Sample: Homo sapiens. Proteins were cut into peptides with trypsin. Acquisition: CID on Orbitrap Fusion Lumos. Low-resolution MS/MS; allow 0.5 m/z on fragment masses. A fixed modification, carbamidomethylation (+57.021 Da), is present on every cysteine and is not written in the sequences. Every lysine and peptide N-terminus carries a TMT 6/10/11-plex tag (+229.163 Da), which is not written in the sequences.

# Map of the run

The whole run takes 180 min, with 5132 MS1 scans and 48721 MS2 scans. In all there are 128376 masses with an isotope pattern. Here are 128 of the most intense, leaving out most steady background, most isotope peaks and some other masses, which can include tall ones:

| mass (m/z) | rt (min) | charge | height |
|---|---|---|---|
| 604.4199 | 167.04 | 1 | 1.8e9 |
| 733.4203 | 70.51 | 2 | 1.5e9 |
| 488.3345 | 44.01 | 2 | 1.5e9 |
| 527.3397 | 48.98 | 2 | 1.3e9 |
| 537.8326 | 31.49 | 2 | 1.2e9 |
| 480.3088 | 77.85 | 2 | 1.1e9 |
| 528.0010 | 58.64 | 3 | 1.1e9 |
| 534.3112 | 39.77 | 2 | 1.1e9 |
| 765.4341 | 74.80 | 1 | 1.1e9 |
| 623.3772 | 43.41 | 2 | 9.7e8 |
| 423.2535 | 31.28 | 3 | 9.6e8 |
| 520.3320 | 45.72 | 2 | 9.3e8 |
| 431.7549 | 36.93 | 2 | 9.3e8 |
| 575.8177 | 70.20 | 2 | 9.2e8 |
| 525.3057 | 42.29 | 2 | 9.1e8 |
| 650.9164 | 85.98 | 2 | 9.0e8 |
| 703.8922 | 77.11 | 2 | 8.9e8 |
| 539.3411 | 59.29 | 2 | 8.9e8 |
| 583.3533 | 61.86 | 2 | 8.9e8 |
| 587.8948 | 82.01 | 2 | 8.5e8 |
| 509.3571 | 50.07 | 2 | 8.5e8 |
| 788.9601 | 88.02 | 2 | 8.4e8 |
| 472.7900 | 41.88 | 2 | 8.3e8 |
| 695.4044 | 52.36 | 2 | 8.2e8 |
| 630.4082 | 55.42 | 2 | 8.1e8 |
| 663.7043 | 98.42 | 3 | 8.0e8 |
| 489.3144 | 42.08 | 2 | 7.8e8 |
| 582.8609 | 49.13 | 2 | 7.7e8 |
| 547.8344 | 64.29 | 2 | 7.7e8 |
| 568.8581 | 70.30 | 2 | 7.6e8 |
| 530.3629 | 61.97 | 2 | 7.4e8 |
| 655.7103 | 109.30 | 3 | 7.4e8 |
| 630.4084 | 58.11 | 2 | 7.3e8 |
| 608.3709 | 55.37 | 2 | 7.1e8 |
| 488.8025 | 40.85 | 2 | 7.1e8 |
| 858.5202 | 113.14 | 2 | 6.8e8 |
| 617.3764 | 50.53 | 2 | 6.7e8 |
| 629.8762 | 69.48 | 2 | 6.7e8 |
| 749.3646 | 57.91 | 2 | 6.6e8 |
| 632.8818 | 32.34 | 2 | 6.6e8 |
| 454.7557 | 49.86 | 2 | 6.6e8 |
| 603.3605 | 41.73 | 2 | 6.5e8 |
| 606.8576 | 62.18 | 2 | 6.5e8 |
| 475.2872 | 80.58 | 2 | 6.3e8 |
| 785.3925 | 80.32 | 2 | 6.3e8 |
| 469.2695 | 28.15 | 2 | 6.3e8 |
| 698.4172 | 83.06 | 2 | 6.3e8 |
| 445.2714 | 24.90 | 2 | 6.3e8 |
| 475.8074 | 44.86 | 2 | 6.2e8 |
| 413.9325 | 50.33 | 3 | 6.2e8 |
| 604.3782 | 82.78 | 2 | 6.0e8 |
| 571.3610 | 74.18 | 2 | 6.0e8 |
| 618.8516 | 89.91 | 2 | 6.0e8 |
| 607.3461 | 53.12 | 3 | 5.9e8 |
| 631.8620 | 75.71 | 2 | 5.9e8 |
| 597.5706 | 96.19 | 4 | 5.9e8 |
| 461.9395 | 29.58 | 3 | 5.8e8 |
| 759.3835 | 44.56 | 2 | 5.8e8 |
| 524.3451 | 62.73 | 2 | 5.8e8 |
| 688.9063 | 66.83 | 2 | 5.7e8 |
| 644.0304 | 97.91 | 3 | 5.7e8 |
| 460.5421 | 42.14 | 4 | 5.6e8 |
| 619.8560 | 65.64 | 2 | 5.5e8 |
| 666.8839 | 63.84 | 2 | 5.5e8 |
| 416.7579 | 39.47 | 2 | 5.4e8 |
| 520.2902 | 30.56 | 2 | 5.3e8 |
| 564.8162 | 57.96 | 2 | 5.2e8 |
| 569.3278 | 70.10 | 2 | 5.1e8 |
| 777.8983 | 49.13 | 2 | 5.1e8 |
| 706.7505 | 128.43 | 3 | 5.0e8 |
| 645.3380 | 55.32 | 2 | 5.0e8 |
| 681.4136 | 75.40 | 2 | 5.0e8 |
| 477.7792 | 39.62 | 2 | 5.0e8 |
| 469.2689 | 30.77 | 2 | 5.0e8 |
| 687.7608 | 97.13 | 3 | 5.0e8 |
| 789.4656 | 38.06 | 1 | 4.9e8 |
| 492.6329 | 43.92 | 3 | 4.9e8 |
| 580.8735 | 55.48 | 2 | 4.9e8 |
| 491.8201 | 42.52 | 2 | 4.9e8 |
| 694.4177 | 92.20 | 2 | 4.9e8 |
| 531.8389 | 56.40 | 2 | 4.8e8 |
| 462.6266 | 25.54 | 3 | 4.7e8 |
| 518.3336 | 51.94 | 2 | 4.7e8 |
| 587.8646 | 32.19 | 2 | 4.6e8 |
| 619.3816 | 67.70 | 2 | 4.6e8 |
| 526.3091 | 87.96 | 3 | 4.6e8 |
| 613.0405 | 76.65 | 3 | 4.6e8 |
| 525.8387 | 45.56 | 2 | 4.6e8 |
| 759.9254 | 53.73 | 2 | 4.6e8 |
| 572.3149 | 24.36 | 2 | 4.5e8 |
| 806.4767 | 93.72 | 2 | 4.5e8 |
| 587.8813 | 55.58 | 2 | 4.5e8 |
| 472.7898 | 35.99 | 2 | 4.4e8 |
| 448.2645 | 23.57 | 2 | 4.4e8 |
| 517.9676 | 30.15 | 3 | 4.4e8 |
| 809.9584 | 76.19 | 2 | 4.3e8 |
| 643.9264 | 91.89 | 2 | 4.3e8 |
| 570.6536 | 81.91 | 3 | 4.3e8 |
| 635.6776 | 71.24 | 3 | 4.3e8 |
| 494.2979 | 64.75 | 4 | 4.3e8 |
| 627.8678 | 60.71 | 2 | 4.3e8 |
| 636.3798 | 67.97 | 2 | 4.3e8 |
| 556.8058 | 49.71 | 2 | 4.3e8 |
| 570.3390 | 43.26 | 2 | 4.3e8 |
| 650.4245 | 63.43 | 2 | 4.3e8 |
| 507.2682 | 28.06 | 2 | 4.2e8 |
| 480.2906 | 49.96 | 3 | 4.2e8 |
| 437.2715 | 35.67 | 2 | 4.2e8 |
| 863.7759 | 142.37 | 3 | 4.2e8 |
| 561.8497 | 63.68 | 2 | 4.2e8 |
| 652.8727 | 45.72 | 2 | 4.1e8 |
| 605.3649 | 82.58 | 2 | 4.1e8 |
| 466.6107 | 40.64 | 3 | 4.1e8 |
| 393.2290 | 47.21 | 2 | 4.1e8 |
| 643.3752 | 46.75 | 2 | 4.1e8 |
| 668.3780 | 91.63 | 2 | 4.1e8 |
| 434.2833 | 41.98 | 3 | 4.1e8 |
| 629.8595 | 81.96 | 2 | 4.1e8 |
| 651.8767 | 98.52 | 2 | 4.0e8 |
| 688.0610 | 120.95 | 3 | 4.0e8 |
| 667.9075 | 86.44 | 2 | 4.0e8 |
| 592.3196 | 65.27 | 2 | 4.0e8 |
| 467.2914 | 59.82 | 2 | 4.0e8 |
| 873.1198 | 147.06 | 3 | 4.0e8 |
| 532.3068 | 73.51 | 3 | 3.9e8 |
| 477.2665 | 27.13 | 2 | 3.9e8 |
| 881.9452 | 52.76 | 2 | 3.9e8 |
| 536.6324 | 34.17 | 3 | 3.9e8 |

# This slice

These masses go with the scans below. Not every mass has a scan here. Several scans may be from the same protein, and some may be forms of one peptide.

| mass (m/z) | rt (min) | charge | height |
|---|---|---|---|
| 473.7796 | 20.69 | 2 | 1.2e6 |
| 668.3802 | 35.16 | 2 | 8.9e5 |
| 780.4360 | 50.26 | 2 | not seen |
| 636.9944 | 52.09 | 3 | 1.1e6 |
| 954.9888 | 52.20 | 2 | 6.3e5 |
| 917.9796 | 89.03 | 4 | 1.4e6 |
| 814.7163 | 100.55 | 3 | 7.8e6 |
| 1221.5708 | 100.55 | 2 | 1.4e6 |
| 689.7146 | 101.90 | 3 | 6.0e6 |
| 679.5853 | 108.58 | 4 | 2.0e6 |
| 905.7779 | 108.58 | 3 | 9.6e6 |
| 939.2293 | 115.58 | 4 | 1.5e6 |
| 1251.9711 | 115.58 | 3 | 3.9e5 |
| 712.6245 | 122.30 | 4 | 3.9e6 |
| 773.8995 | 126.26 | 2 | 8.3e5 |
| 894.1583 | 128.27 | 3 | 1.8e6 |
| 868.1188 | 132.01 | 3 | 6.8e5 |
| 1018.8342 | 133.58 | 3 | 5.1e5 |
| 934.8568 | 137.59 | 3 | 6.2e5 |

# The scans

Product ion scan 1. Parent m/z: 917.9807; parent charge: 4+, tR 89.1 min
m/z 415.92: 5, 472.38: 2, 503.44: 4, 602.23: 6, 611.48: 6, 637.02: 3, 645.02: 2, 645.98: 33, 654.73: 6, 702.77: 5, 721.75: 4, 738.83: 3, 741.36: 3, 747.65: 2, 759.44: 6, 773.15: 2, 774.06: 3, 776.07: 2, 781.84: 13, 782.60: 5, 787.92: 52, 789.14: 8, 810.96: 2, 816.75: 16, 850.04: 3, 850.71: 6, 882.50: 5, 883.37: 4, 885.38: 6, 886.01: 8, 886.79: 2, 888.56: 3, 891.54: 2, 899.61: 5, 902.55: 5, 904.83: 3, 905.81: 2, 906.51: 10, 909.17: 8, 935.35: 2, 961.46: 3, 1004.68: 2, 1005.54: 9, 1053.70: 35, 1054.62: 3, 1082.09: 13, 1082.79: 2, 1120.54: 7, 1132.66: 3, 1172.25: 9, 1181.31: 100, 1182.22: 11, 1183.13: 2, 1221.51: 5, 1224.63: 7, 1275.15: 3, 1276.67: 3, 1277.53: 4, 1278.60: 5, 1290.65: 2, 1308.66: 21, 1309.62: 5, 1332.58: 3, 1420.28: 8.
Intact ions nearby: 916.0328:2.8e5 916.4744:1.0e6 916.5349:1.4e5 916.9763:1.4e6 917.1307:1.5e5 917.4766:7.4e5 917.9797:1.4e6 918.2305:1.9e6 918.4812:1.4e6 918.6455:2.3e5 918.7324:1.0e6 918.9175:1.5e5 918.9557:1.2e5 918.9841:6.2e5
Annotation: 1181.31 [y19++], 787.92 [y19+++], 1053.70 [y16++], 1308.66 [b10], 816.75 [y20+++], 1082.09 [y17++], 781.84 [y19-H2O+++], 906.51 [b6], 1005.54 [b7], 1172.25 [y19-H2O++], 1420.28 [b26++], 1224.63 [y20++], 1120.54 [b8], 759.44 [b5], 1309.62 [b10 M+1], 741.36 [b5-H2O], 888.56 [b6-H2O], 1275.15 [y21++], 961.46 [y14++], 1132.66 [y18++], 472.38 [y4++]
Putative IDs:
1. VVDESFVDTSPTGPSSADATTSSEELPKK	0.99
Source protein: DNA-directed RNA polymerase III subunit RPC8 (POLR3H, Q9Y535)

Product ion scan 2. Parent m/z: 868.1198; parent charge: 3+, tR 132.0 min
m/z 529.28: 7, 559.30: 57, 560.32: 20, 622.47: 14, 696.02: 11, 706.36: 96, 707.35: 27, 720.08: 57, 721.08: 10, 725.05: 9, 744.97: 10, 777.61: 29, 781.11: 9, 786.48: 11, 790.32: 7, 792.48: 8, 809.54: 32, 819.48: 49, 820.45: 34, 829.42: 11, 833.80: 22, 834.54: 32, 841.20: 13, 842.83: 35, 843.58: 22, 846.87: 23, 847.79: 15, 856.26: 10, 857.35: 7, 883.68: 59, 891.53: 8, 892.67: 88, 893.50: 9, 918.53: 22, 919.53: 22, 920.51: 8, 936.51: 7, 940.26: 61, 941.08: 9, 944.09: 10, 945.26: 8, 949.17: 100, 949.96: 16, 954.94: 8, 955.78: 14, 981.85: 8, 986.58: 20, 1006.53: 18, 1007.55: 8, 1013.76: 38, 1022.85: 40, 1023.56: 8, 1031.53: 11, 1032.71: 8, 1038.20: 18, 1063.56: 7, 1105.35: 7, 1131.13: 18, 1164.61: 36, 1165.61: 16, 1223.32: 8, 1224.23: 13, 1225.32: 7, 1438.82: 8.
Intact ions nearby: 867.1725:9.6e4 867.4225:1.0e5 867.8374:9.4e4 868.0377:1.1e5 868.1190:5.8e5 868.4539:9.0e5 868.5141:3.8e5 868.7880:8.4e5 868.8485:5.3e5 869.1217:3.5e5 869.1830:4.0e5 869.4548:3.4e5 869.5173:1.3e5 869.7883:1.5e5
Annotation: 949.17 [b15++], 706.36 [y6], 892.67 [b14++], 940.26 [b15-H2O++], 720.08 [y12++], 559.30 [y5], 819.48 [y7], 1022.85 [b16++ or y18++], 1013.76 [b16-H2O++], 1164.61 [b9], 842.83 [b13++], 834.54 [y15++], 777.61 [b12-H2O++], 707.35 [y6 M+1], 918.53 [y8], 560.32 [y5 M+1], 1006.53 [b7], 1165.61 [b9 M+1], 622.47 [b10-H2O++], 1031.53 [y9], 696.02 [b11-H2O++], 786.48 [b12++], 792.48 [a5], 1032.71 [y9 M+1], 1007.55 [b7 M+1], 1438.82 [y12], 1063.56 [b8]
Putative IDs:
1. LQSYVDAGTPM(+15.99)YLVIFPEGTR	0.99
Source protein: 1-acyl-sn-glycerol-3-phosphate acyltransferase epsilon (AGPAT5, Q9NUQ2)

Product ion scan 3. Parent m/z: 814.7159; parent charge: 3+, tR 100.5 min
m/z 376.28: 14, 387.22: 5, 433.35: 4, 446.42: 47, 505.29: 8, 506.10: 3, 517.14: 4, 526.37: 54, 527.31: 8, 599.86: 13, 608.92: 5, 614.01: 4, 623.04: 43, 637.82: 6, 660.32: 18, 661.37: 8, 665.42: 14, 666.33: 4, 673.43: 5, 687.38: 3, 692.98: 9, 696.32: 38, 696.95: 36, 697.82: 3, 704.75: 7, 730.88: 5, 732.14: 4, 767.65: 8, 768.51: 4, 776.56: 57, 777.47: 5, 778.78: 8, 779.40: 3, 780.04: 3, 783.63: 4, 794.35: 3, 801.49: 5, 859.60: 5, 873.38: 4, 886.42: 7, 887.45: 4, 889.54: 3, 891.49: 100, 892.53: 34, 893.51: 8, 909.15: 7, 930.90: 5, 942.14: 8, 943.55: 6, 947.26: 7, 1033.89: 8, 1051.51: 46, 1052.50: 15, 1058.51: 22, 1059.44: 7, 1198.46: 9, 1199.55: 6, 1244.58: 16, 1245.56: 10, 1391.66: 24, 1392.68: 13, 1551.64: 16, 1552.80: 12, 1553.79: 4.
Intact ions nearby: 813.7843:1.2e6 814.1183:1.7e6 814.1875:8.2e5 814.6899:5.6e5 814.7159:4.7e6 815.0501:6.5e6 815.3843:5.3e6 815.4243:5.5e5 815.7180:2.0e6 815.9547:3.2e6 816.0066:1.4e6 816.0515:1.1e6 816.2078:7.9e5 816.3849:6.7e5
Annotation: 891.49 [y5], 776.56 [b11++], 526.37 [y6++], 446.42 [y5++], 1051.51 [y6], 623.04 [b9++], 696.32 [b10++], 892.53 [y5 M+1], 1391.66 [b10], 1058.51 [b8], 660.32 [b4], 1551.64 [b11], 1244.58 [b9], 1052.50 [y6 M+1], 665.42 [y3], 376.28 [y1], 599.86 [y7++], 1392.68 [b10 M+1], 1552.80 [b11 M+1], 1245.56 [b9 M+1], 692.98 [y8++], 1198.46 [y7], 505.29 [y2], 661.37 [b4 M+1], 1033.89 [b15++], 778.78 [y10++], 1059.44 [b8 M+1], 886.42 [b6], 943.55 [b7], 1199.55 [y7 M+1], 873.38 [y5-H2O], 666.33 [y3 M+1], 887.45 [b6 M+1], 794.35 [y4], 687.38 [b10-H2O++], 889.54 [b13++], 506.10 [y2 M+1]
Putative IDs:
1. LTSEPEGDWFCPECEK	0.99
Source protein: MYND-type zinc finger-containing chromatin reader ZMYND8 (ZMYND8, Q9ULU4)

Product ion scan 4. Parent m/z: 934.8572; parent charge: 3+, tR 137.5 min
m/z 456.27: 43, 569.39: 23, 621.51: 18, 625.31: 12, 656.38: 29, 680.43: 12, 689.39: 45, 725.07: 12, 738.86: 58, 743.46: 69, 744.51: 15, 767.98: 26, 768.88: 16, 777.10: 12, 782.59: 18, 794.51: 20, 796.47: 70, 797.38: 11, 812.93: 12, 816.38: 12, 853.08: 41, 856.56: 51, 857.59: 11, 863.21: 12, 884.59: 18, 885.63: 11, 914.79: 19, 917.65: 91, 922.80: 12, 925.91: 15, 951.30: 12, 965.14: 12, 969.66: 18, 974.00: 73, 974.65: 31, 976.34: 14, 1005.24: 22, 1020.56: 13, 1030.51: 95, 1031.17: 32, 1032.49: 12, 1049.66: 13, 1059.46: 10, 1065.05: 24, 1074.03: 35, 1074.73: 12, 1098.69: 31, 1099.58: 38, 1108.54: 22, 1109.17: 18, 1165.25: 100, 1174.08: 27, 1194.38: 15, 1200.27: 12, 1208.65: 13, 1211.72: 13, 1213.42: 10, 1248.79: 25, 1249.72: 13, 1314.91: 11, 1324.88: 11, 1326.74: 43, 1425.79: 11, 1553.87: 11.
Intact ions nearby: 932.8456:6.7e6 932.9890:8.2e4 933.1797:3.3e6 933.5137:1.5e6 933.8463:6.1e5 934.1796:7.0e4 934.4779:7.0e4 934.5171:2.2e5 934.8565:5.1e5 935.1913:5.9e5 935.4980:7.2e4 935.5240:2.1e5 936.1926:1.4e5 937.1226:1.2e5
Annotation: 1165.25 [b19-H2O++ or y21-H2O++], 1030.51 [b16++], 917.65 [b14++], 974.00 [b15++], 796.47 [b12++], 743.46 [y7], 738.86 [b11++], 856.56 [y8], 689.39 [b10++], 456.27 [y4], 1326.74 [y12], 853.08 [b13++], 1074.03 [b17++], 1098.69 [y10], 656.38 [y6], 1174.08 [y21++ or b19++], 1065.05 [b17-H2O++], 569.39 [y5], 1005.24 [y18++], 794.51 [b5], 969.66 [y9], 744.51 [y7 M+1], 1020.56 [b7], 1211.72 [y11], 965.14 [b15-H2O++], 625.31 [b9++], 680.43 [b4], 1314.91 [b22++], 1553.87 [y14], 857.59 [y8 M+1], 1425.79 [y13]
Putative IDs:
1. ILSHNPETQQVDIEILSSLPALR	0.99
Source protein: Coilin (COIL, P38432)

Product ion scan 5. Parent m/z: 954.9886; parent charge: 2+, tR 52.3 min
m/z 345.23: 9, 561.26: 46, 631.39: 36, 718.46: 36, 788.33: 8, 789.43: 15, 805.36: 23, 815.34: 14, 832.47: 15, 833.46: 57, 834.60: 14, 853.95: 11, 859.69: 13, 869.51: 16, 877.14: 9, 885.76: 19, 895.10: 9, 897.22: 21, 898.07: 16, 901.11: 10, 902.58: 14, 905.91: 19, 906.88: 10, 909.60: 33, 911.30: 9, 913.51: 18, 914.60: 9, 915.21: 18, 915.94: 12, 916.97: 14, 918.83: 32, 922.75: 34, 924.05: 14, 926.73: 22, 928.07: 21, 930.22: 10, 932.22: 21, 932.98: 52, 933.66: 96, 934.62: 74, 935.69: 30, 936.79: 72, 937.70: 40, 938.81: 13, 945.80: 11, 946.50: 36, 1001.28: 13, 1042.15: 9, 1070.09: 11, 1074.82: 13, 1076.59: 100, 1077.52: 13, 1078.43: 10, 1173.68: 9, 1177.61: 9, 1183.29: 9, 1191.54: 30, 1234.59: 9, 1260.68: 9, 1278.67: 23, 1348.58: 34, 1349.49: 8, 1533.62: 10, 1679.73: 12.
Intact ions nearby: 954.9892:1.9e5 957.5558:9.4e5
Annotation: 1076.59 [y8], 833.46 [b6], 561.26 [b3], 718.46 [y5], 631.39 [y4], 1348.58 [y11], 1191.54 [b9], 805.36 [a6], 1278.67 [b10], 832.47 [y6], 834.60 [b6 M+1], 815.34 [b6-H2O], 1077.52 [b8], 945.80 [precursor-H2O++], 1078.43 [b8 M+1], 1533.62 [b13], 1177.61 [y9], 1234.59 [y10], 345.23 [b1], 1349.49 [y11 M+1]
Putative IDs:
1. DTDNGTPFNSPASK	0.99
Source protein: Poly(A) polymerase gamma (PAPOLG, Q9BWT3)

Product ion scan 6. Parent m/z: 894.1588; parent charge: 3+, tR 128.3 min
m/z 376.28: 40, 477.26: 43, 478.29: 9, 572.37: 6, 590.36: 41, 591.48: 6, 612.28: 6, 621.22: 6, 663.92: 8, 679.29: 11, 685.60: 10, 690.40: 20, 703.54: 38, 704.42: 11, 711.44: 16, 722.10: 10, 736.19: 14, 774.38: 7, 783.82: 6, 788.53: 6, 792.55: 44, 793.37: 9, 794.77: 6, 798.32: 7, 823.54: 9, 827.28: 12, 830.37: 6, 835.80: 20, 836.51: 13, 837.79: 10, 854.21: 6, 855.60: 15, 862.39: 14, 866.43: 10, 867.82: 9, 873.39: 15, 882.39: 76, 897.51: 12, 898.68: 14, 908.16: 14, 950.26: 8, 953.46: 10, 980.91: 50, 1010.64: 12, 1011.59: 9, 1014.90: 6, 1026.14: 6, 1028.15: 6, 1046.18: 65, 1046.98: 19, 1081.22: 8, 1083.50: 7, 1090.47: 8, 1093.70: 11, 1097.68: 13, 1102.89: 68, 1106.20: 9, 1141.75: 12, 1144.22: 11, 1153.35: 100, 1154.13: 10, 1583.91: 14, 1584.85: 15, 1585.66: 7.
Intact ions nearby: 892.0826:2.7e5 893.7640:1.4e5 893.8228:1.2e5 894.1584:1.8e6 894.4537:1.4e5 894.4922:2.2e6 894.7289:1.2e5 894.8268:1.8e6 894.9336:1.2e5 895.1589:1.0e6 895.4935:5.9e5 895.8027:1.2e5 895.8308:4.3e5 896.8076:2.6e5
Annotation: 1153.35 [b20++], 1102.89 [b19++], 1046.18 [b18++], 792.55 [b13++], 477.26 [y2], 590.36 [y3], 376.28 [y1], 703.54 [y4], 835.80 [b14++], 711.44 [b5], 855.60 [b15-H2O++ or y13-NH3++], 1584.85 [b13 M+1], 908.16 [b16++], 1583.91 [b13], 736.19 [b12++], 1097.68 [y8], 1010.64 [y7], 897.51 [b7], 679.29 [b11++], 1144.22 [b20-H2O++], 704.42 [y4 M+1], 1093.70 [b19-H2O++], 866.43 [y5], 685.60 [y4-H2O], 953.46 [y6], 478.29 [y2 M+1], 1011.59 [y7 M+1], 572.37 [y3-H2O], 1026.14 [y17-H2O++], 612.28 [b4], 591.48 [y3 M+1]
Putative IDs:
1. LGPDVSVGENCIISGSYILTK	0.99
Source protein: Fucose-1-phosphate guanylyltransferase (FPGT, O14772)

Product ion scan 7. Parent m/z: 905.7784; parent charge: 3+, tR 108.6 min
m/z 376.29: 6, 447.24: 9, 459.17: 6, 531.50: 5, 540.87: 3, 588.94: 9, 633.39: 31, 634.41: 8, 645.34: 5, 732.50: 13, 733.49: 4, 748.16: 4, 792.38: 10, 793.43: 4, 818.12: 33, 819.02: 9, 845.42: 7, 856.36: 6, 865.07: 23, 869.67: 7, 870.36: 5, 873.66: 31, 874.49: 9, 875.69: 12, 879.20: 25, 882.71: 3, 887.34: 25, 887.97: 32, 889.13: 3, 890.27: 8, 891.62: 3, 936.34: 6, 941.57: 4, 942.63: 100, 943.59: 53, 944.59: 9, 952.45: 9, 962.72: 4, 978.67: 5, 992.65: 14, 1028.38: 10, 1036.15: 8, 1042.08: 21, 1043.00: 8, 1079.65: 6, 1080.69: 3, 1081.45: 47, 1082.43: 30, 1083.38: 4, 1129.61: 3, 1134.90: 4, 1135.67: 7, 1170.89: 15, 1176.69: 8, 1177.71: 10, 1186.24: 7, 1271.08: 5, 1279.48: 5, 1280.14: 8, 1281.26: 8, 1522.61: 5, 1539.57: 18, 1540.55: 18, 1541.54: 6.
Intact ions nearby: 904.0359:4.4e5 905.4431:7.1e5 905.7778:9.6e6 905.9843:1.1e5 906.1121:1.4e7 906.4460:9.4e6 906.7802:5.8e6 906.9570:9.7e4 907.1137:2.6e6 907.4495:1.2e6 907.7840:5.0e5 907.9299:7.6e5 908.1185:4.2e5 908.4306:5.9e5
Annotation: 942.63 [y6], 943.59 [y6 M+1], 1081.45 [b6], 818.12 [y12++], 633.39 [y3], 873.66 [y13-H2O++], 1082.43 [b6 M+1], 887.34 [b12++], 1042.08 [b15++], 1540.55 [b10 M+1], 1539.57 [b10], 1170.89 [b17++], 992.65 [b14++], 732.50 [y4], 792.38 [b4], 588.94 [y8++ or y13+++], 447.24 [y2], 952.45 [b5], 634.41 [y3 M+1], 1176.69 [y8], 1036.15 [y15++], 1186.24 [y17++], 845.42 [y5], 376.29 [y1], 459.17 [b2], 1079.65 [y7], 645.34 [b3], 1522.61 [b10-NH3], 793.43 [b4 M+1], 733.49 [y4 M+1], 962.72 [y14++], 1080.69 [y7 M+1], 882.71 [y13++]
Putative IDs:
1. DNWFCEPCSNPHPLVWAK	0.99
Source protein: MYND-type zinc finger-containing chromatin reader ZMYND8 (ZMYND8, Q9ULU4)

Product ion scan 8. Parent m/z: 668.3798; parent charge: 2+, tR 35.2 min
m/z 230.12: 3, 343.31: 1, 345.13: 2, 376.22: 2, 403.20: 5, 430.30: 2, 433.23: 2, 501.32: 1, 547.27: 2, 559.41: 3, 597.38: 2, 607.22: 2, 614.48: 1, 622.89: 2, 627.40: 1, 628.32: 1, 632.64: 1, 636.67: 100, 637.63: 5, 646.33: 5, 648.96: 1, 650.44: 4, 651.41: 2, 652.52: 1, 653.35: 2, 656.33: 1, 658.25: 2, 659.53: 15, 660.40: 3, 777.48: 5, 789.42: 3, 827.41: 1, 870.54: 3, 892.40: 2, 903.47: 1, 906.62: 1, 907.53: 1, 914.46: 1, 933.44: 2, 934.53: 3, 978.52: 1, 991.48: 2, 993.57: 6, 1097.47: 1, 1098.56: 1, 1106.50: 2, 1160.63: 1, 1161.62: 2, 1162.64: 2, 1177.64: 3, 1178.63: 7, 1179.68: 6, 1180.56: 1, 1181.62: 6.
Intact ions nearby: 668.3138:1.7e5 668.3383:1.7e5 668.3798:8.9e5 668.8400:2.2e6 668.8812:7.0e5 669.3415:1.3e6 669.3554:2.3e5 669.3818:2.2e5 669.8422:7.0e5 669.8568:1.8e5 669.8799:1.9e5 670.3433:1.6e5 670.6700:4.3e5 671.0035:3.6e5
Annotation: 659.53 [precursor-H2O++], 993.57 [y7], 777.48 [y5], 559.41 [b3], 789.42 [b5], 376.22 [y1]
Putative IDs:
1. LSETENGK	0.90
Source protein: D-aminoacyl-tRNA deacylase 2 (DTD2, Q96FN9)

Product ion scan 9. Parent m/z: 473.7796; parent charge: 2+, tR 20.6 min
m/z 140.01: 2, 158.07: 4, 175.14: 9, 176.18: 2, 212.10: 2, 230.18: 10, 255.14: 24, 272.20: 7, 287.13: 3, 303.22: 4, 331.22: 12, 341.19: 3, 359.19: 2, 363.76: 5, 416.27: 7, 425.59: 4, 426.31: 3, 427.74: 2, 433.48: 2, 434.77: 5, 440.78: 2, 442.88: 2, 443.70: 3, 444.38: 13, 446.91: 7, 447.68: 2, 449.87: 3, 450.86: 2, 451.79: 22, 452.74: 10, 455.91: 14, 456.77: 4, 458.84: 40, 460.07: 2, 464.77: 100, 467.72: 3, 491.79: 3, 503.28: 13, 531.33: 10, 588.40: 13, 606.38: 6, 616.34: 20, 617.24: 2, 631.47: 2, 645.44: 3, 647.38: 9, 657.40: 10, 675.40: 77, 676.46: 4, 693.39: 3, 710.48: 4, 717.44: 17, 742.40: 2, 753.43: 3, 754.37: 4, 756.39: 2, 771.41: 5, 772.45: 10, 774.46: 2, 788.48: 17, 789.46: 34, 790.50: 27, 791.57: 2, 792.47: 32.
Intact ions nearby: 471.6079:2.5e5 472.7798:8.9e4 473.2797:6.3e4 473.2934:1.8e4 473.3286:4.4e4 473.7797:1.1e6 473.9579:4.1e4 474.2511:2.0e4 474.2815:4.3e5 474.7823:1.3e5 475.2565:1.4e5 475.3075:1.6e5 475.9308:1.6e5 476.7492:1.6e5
Annotation: 464.77 [precursor-H2O++], 675.40 [b5], 255.14 [y2-NH3], 616.34 [y6], 503.28 [y5], 444.38 [b2], 588.40 [b4], 331.22 [b1], 657.40 [b5-H2O], 531.33 [b3], 772.45 [b6], 175.14 [y1], 647.38 [a5], 272.20 [y2], 158.07 [y1-NH3], 303.22 [a1], 676.46 [b5 M+1], 754.37 [b6-H2O], 341.19 [y3-H2O], 426.31 [b2-H2O], 359.19 [y3], 617.24 [y6 M+1]
Putative IDs:
1. TLSGSPR	0.99
Source protein: CDK5 and ABL1 enzyme substrate 1 (CABLES1, Q8TDN4) (or a close relative)

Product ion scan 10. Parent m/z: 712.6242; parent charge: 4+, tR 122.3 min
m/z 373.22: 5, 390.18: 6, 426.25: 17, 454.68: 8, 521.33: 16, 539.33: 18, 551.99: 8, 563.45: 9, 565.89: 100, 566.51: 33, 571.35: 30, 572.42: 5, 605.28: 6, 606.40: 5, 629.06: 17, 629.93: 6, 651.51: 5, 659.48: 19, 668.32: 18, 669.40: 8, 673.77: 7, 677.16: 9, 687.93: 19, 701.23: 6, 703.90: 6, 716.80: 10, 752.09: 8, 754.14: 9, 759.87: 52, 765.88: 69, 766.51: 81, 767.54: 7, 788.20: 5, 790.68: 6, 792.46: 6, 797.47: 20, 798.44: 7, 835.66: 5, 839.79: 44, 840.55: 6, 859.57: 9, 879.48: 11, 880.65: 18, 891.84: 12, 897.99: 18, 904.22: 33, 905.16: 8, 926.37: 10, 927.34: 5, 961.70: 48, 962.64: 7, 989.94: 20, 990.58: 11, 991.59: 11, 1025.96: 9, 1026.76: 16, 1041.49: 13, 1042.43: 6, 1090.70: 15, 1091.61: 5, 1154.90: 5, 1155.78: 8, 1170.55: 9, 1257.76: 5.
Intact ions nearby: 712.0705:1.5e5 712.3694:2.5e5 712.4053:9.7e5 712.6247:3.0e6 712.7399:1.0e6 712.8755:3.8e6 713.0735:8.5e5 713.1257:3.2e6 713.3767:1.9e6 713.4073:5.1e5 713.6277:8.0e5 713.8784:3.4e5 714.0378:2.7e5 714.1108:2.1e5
Annotation: 565.89 [b6++], 765.88 [b10++], 759.87 [y17+++], 961.70 [b13++], 839.79 [b11++], 904.22 [b12++], 571.35 [b3], 797.47 [y6], 687.93 [b8++], 659.48 [y10++], 539.33 [y4], 668.32 [y5], 426.25 [y3], 521.33 [y4-H2O or y8++], 1090.70 [b15++], 1041.49 [y8], 891.84 [b19+++], 716.80 [b9++], 926.37 [y7], 1025.96 [b14++], 859.57 [y14++], 1170.55 [y9], 669.40 [y5 M+1], 798.44 [y6 M+1], 1042.43 [y8 M+1], 572.42 [b3 M+1], 927.34 [y7 M+1]
Putative IDs:
1. LIDAMKPFGVFEDEEELNHR	0.99
Source protein: Poly(A) polymerase gamma (PAPOLG, Q9BWT3)

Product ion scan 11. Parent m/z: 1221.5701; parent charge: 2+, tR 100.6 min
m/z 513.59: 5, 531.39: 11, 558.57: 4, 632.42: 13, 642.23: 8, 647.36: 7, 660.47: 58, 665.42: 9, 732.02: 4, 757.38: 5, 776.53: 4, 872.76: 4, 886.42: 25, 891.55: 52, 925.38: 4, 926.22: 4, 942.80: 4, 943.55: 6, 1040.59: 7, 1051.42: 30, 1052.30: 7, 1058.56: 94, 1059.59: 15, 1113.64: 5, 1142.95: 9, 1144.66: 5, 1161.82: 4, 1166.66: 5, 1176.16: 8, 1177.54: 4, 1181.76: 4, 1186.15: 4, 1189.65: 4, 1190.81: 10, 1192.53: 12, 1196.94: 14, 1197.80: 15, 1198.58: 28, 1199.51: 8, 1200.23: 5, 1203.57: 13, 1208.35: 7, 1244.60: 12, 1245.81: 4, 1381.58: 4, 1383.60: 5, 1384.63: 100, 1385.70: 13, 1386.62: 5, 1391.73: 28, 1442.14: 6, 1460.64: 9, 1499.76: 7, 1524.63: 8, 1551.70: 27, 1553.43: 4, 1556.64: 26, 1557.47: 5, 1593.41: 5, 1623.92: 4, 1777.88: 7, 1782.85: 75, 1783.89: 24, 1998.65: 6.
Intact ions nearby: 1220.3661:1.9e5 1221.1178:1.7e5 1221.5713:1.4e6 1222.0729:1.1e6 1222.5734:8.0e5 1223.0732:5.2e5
Same neutral mass as scan 3, at another charge and at about the same time. The peaks in common include scan 3's b8, b9, b10, b11, y3, y5, y6 and y7.
Annotation: 1384.63 [y8], 1058.56 [b8], 1782.85 [y12], 660.47 [b4], 891.55 [y5], 1051.42 [y6], 1198.58 [y7], 1391.73 [b10], 1551.70 [b11], 1556.64 [y10], 886.42 [b6], 1783.89 [y12 M+1], 1059.59 [b8 M+1], 632.42 [a4], 1385.70 [y8 M+1], 1244.60 [b9], 531.39 [b3], 665.42 [y3], 1199.51 [y7 M+1], 1052.30 [y6 M+1], 1040.59 [b8-H2O], 647.36 [y3-H2O], 1777.88 [b13], 1499.76 [y9], 943.55 [b7], 757.38 [b5], 1557.47 [y10 M+1], 925.38 [b7-H2O]
Putative IDs:
1. LTSEPEGDWFCPECEK	0.99
Source protein: MYND-type zinc finger-containing chromatin reader ZMYND8 (ZMYND8, Q9ULU4)

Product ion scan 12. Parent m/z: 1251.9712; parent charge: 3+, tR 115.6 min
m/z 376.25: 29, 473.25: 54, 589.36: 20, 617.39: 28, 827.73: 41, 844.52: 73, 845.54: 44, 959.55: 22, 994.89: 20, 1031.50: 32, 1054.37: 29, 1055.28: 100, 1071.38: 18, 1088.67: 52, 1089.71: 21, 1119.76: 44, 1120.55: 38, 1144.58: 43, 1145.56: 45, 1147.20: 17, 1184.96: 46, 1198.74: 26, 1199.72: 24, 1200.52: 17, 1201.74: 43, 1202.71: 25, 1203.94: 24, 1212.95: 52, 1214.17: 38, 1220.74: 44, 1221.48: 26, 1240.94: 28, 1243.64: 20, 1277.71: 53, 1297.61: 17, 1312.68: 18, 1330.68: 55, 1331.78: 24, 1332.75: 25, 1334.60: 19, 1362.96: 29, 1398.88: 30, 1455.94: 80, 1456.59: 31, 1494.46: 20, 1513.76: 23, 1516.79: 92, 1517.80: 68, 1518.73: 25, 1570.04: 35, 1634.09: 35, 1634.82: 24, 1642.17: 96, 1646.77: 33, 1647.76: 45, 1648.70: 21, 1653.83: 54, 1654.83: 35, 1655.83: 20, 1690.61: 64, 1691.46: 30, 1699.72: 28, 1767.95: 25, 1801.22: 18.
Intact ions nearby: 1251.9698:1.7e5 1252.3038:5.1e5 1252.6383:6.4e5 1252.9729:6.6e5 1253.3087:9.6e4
Annotation: 1516.79 [y10], 1455.94 [b25++], 844.52 [y5], 1517.80 [y10 M+1], 1330.68 [b11 or y9], 1653.83 [y11], 473.25 [b2], 1212.95 [y19++ or b21++], 1088.67 [y7], 1119.76 [b20++], 845.54 [y5 M+1], 1144.58 [b9], 1201.74 [y8], 827.73 [y11++], 1654.83 [y11 M+1], 1646.77 [b15], 1031.50 [b8], 376.25 [y1], 1054.37 [y15++], 617.39 [b4], 1202.71 [y8 M+1], 1513.76 [b14-H2O], 959.55 [y6], 1089.71 [y7 M+1], 589.36 [a4], 1243.64 [b10], 994.89 [b18++], 1312.68 [b11-H2O or y9-H2O]
Putative IDs:
1. QDGSPSTELVSGGSDNQVIHWEIEDNQLLK	0.99
Source protein: Elongator complex protein 2 (ELP2, Q6IA86)

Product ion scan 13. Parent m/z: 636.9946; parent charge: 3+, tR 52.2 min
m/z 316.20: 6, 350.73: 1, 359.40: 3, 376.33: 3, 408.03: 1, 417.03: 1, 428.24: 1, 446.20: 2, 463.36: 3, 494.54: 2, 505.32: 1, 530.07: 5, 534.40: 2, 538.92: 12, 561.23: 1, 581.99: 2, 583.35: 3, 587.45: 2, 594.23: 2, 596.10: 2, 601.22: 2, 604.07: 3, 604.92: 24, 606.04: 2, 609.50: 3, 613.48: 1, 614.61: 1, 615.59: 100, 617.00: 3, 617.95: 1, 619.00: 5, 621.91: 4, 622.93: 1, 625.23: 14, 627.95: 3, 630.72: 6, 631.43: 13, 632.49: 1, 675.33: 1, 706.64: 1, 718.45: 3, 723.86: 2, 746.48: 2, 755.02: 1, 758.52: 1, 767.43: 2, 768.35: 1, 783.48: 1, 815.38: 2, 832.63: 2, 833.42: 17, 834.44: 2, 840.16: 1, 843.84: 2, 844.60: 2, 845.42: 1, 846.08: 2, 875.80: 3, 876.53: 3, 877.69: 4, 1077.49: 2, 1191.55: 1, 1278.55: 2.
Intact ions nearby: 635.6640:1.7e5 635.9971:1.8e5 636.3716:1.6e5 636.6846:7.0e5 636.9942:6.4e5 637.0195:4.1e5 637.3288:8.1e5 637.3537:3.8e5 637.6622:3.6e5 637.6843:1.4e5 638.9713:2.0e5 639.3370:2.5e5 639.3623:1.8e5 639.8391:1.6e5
Same neutral mass as scan 5, in a different charge state and at about the same time. Recurring here: that scan's b6, b8, b9, y4 and y5.
Annotation: 833.42 [b6], 631.43 [y4], 538.92 [y8++], 316.20 [y4++], 463.36 [y2], 718.45 [y5], 376.33 [y1], 834.44 [b6 M+1], 446.20 [b2], 767.43 [b13++], 534.40 [y3], 1077.49 [b8], 632.49 [y4 M+1], 1191.55 [b9]
Putative IDs:
1. DTDNGTPFNSPASK	0.99
Source protein: Poly(A) polymerase gamma (PAPOLG, Q9BWT3)

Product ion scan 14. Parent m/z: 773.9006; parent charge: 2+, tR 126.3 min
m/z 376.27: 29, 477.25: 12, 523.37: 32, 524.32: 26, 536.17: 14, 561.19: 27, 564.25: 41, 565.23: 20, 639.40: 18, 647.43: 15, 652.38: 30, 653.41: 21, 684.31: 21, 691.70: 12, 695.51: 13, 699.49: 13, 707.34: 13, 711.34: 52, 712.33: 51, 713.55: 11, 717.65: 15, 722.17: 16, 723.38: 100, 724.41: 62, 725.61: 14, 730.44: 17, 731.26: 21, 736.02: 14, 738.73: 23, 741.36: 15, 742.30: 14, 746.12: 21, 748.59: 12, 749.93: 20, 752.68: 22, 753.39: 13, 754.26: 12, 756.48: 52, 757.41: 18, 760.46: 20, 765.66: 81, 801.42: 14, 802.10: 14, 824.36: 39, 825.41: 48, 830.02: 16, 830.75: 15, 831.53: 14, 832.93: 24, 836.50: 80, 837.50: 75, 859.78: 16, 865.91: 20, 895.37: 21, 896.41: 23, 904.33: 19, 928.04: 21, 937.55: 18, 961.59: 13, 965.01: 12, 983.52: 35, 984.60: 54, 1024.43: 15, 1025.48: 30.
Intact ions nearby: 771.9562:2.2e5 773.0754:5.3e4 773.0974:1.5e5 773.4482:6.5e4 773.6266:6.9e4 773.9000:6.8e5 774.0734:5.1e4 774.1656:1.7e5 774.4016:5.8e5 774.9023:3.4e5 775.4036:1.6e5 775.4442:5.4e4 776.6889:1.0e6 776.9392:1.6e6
Annotation: 836.50 [y6], 711.34 [b4], 564.25 [b3], 983.52 [y7], 376.27 [y1], 896.41 [b6], 565.23 [b3 M+1], 477.25 [b2]
Putative IDs:
1. CSSFANTSSK	0.65
Source protein: DNA transposase THAP9 (THAP9, Q9H5L6), if the peptide is right

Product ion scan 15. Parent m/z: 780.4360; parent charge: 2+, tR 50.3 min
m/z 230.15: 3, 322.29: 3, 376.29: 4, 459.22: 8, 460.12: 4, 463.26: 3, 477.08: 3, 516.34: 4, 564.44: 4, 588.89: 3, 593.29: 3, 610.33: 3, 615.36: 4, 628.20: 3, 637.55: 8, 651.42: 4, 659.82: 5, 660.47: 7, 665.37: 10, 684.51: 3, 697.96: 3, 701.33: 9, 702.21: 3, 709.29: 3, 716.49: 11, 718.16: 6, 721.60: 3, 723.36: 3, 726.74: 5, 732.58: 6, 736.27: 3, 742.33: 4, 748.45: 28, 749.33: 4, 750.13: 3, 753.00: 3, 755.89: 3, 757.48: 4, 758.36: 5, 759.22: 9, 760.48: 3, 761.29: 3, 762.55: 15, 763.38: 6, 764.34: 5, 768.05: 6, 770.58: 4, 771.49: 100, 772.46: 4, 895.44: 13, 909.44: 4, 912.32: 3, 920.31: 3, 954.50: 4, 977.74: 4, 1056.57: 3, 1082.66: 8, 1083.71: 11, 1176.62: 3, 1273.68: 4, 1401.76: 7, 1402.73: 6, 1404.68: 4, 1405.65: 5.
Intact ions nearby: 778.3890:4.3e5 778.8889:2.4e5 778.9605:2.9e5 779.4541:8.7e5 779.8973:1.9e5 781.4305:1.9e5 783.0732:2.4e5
Annotation: 771.49 [precursor-H2O++], 762.55 [b6-H2O or y5-H2O], 895.44 [b7], 665.37 [y4], 564.44 [y3], 1273.68 [y10], 909.44 [y6], 376.29 [y1], 651.42 [b5], 588.89 [y9++], 1176.62 [y9]
Putative IDs:
1. GPPGLEDTTSK	0.99
Source protein: Ubiquitin carboxyl-terminal hydrolase 19 (USP19, O94966)

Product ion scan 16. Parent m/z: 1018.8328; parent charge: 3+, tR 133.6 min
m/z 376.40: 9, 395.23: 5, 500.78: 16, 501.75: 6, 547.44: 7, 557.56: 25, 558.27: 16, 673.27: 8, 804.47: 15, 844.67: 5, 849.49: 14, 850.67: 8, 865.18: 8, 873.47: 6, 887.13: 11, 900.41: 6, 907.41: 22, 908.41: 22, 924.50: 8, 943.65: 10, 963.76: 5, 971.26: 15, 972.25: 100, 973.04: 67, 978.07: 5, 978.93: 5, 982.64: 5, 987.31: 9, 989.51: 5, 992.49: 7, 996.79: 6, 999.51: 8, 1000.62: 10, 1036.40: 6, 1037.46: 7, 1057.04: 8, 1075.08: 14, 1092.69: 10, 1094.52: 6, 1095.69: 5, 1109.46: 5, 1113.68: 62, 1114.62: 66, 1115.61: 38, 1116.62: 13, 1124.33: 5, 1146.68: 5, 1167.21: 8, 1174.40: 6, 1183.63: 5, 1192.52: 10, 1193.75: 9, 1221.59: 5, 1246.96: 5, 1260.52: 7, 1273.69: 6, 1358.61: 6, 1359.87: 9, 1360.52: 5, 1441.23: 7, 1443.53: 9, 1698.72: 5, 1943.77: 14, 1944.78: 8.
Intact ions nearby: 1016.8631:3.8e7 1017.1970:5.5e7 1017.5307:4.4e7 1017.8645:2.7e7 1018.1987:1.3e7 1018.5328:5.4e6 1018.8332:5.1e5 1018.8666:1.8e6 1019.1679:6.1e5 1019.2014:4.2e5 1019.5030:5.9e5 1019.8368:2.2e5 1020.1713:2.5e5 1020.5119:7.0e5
Annotation: 1113.68 [b10], 557.56 [b10++], 907.41 [y7], 500.78 [b9++], 971.26 [y16++], 849.49 [y14++], 1000.62 [b9], 1192.52 [y10], 943.65 [b8], 673.27 [y5], 395.23 [y3]
Putative IDs:
1. AVSTGVQAGIPM(+15.99)PCFTTALSFYDGYR	0.90
Source protein: 6-phosphogluconate dehydrogenase, decarboxylating (PGD, P52209)

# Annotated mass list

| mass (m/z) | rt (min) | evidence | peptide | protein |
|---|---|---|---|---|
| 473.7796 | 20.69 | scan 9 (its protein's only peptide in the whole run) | TLSGSPR | CABLES1 (or a close relative) (rests on one peptide) |
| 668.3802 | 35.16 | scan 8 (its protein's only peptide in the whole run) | LSETENGK | DTD2 (rests on one peptide) |
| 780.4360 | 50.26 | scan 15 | GPPGLEDTTSK | USP19 |
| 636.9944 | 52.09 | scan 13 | DTDNGTPFNSPASK | PAPOLG |
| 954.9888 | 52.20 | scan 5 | DTDNGTPFNSPASK | PAPOLG |
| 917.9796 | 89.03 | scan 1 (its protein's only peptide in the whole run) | VVDESFVDTSPTGPSSADATTSSEELPKK | POLR3H (rests on one peptide) |
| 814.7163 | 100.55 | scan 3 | LTSEPEGDWFCPECEK | ZMYND8 |
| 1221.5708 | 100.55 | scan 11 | LTSEPEGDWFCPECEK | ZMYND8 |
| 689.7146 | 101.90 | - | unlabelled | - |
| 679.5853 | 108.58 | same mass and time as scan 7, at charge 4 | DNWFCEPCSNPHPLVWAK | ZMYND8 |
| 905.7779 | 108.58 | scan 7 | DNWFCEPCSNPHPLVWAK | ZMYND8 |
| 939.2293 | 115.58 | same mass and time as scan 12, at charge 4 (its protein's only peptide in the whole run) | QDGSPSTELVSGGSDNQVIHWEIEDNQLLK | ELP2 (rests on one peptide) |
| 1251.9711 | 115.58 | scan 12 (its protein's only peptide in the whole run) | QDGSPSTELVSGGSDNQVIHWEIEDNQLLK | ELP2 (rests on one peptide) |
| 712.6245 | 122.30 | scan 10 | LIDAMKPFGVFEDEEELNHR | PAPOLG |
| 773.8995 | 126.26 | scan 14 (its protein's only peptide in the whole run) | CSSFANTSSK (uncertain) | THAP9, if the peptide is right (rests on one peptide) |
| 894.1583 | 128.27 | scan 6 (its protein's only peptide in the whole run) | LGPDVSVGENCIISGSYILTK | FPGT (rests on one peptide) |
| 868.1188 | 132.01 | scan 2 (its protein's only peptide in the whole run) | LQSYVDAGTPM(+15.99)YLVIFPEGTR | AGPAT5 (rests on one peptide) |
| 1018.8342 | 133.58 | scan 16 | AVSTGVQAGIPM(+15.99)PCFTTALSFYDGYR | PGD |
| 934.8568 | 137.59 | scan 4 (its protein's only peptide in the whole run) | ILSHNPETQQVDIEILSSLPALR | COIL (rests on one peptide) |

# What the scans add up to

- Scans 3, 7 and 11: 2 peptides of MYND-type zinc finger-containing chromatin reader ZMYND8 (ZMYND8, Q9ULU4). These scans cover residues 117-132 and 267-284 of its 1186 residues.
- Scans 5, 10 and 13: 2 peptides of Poly(A) polymerase gamma (PAPOLG, Q9BWT3). These scans cover residues 41-60 and 536-549 of its 736 residues.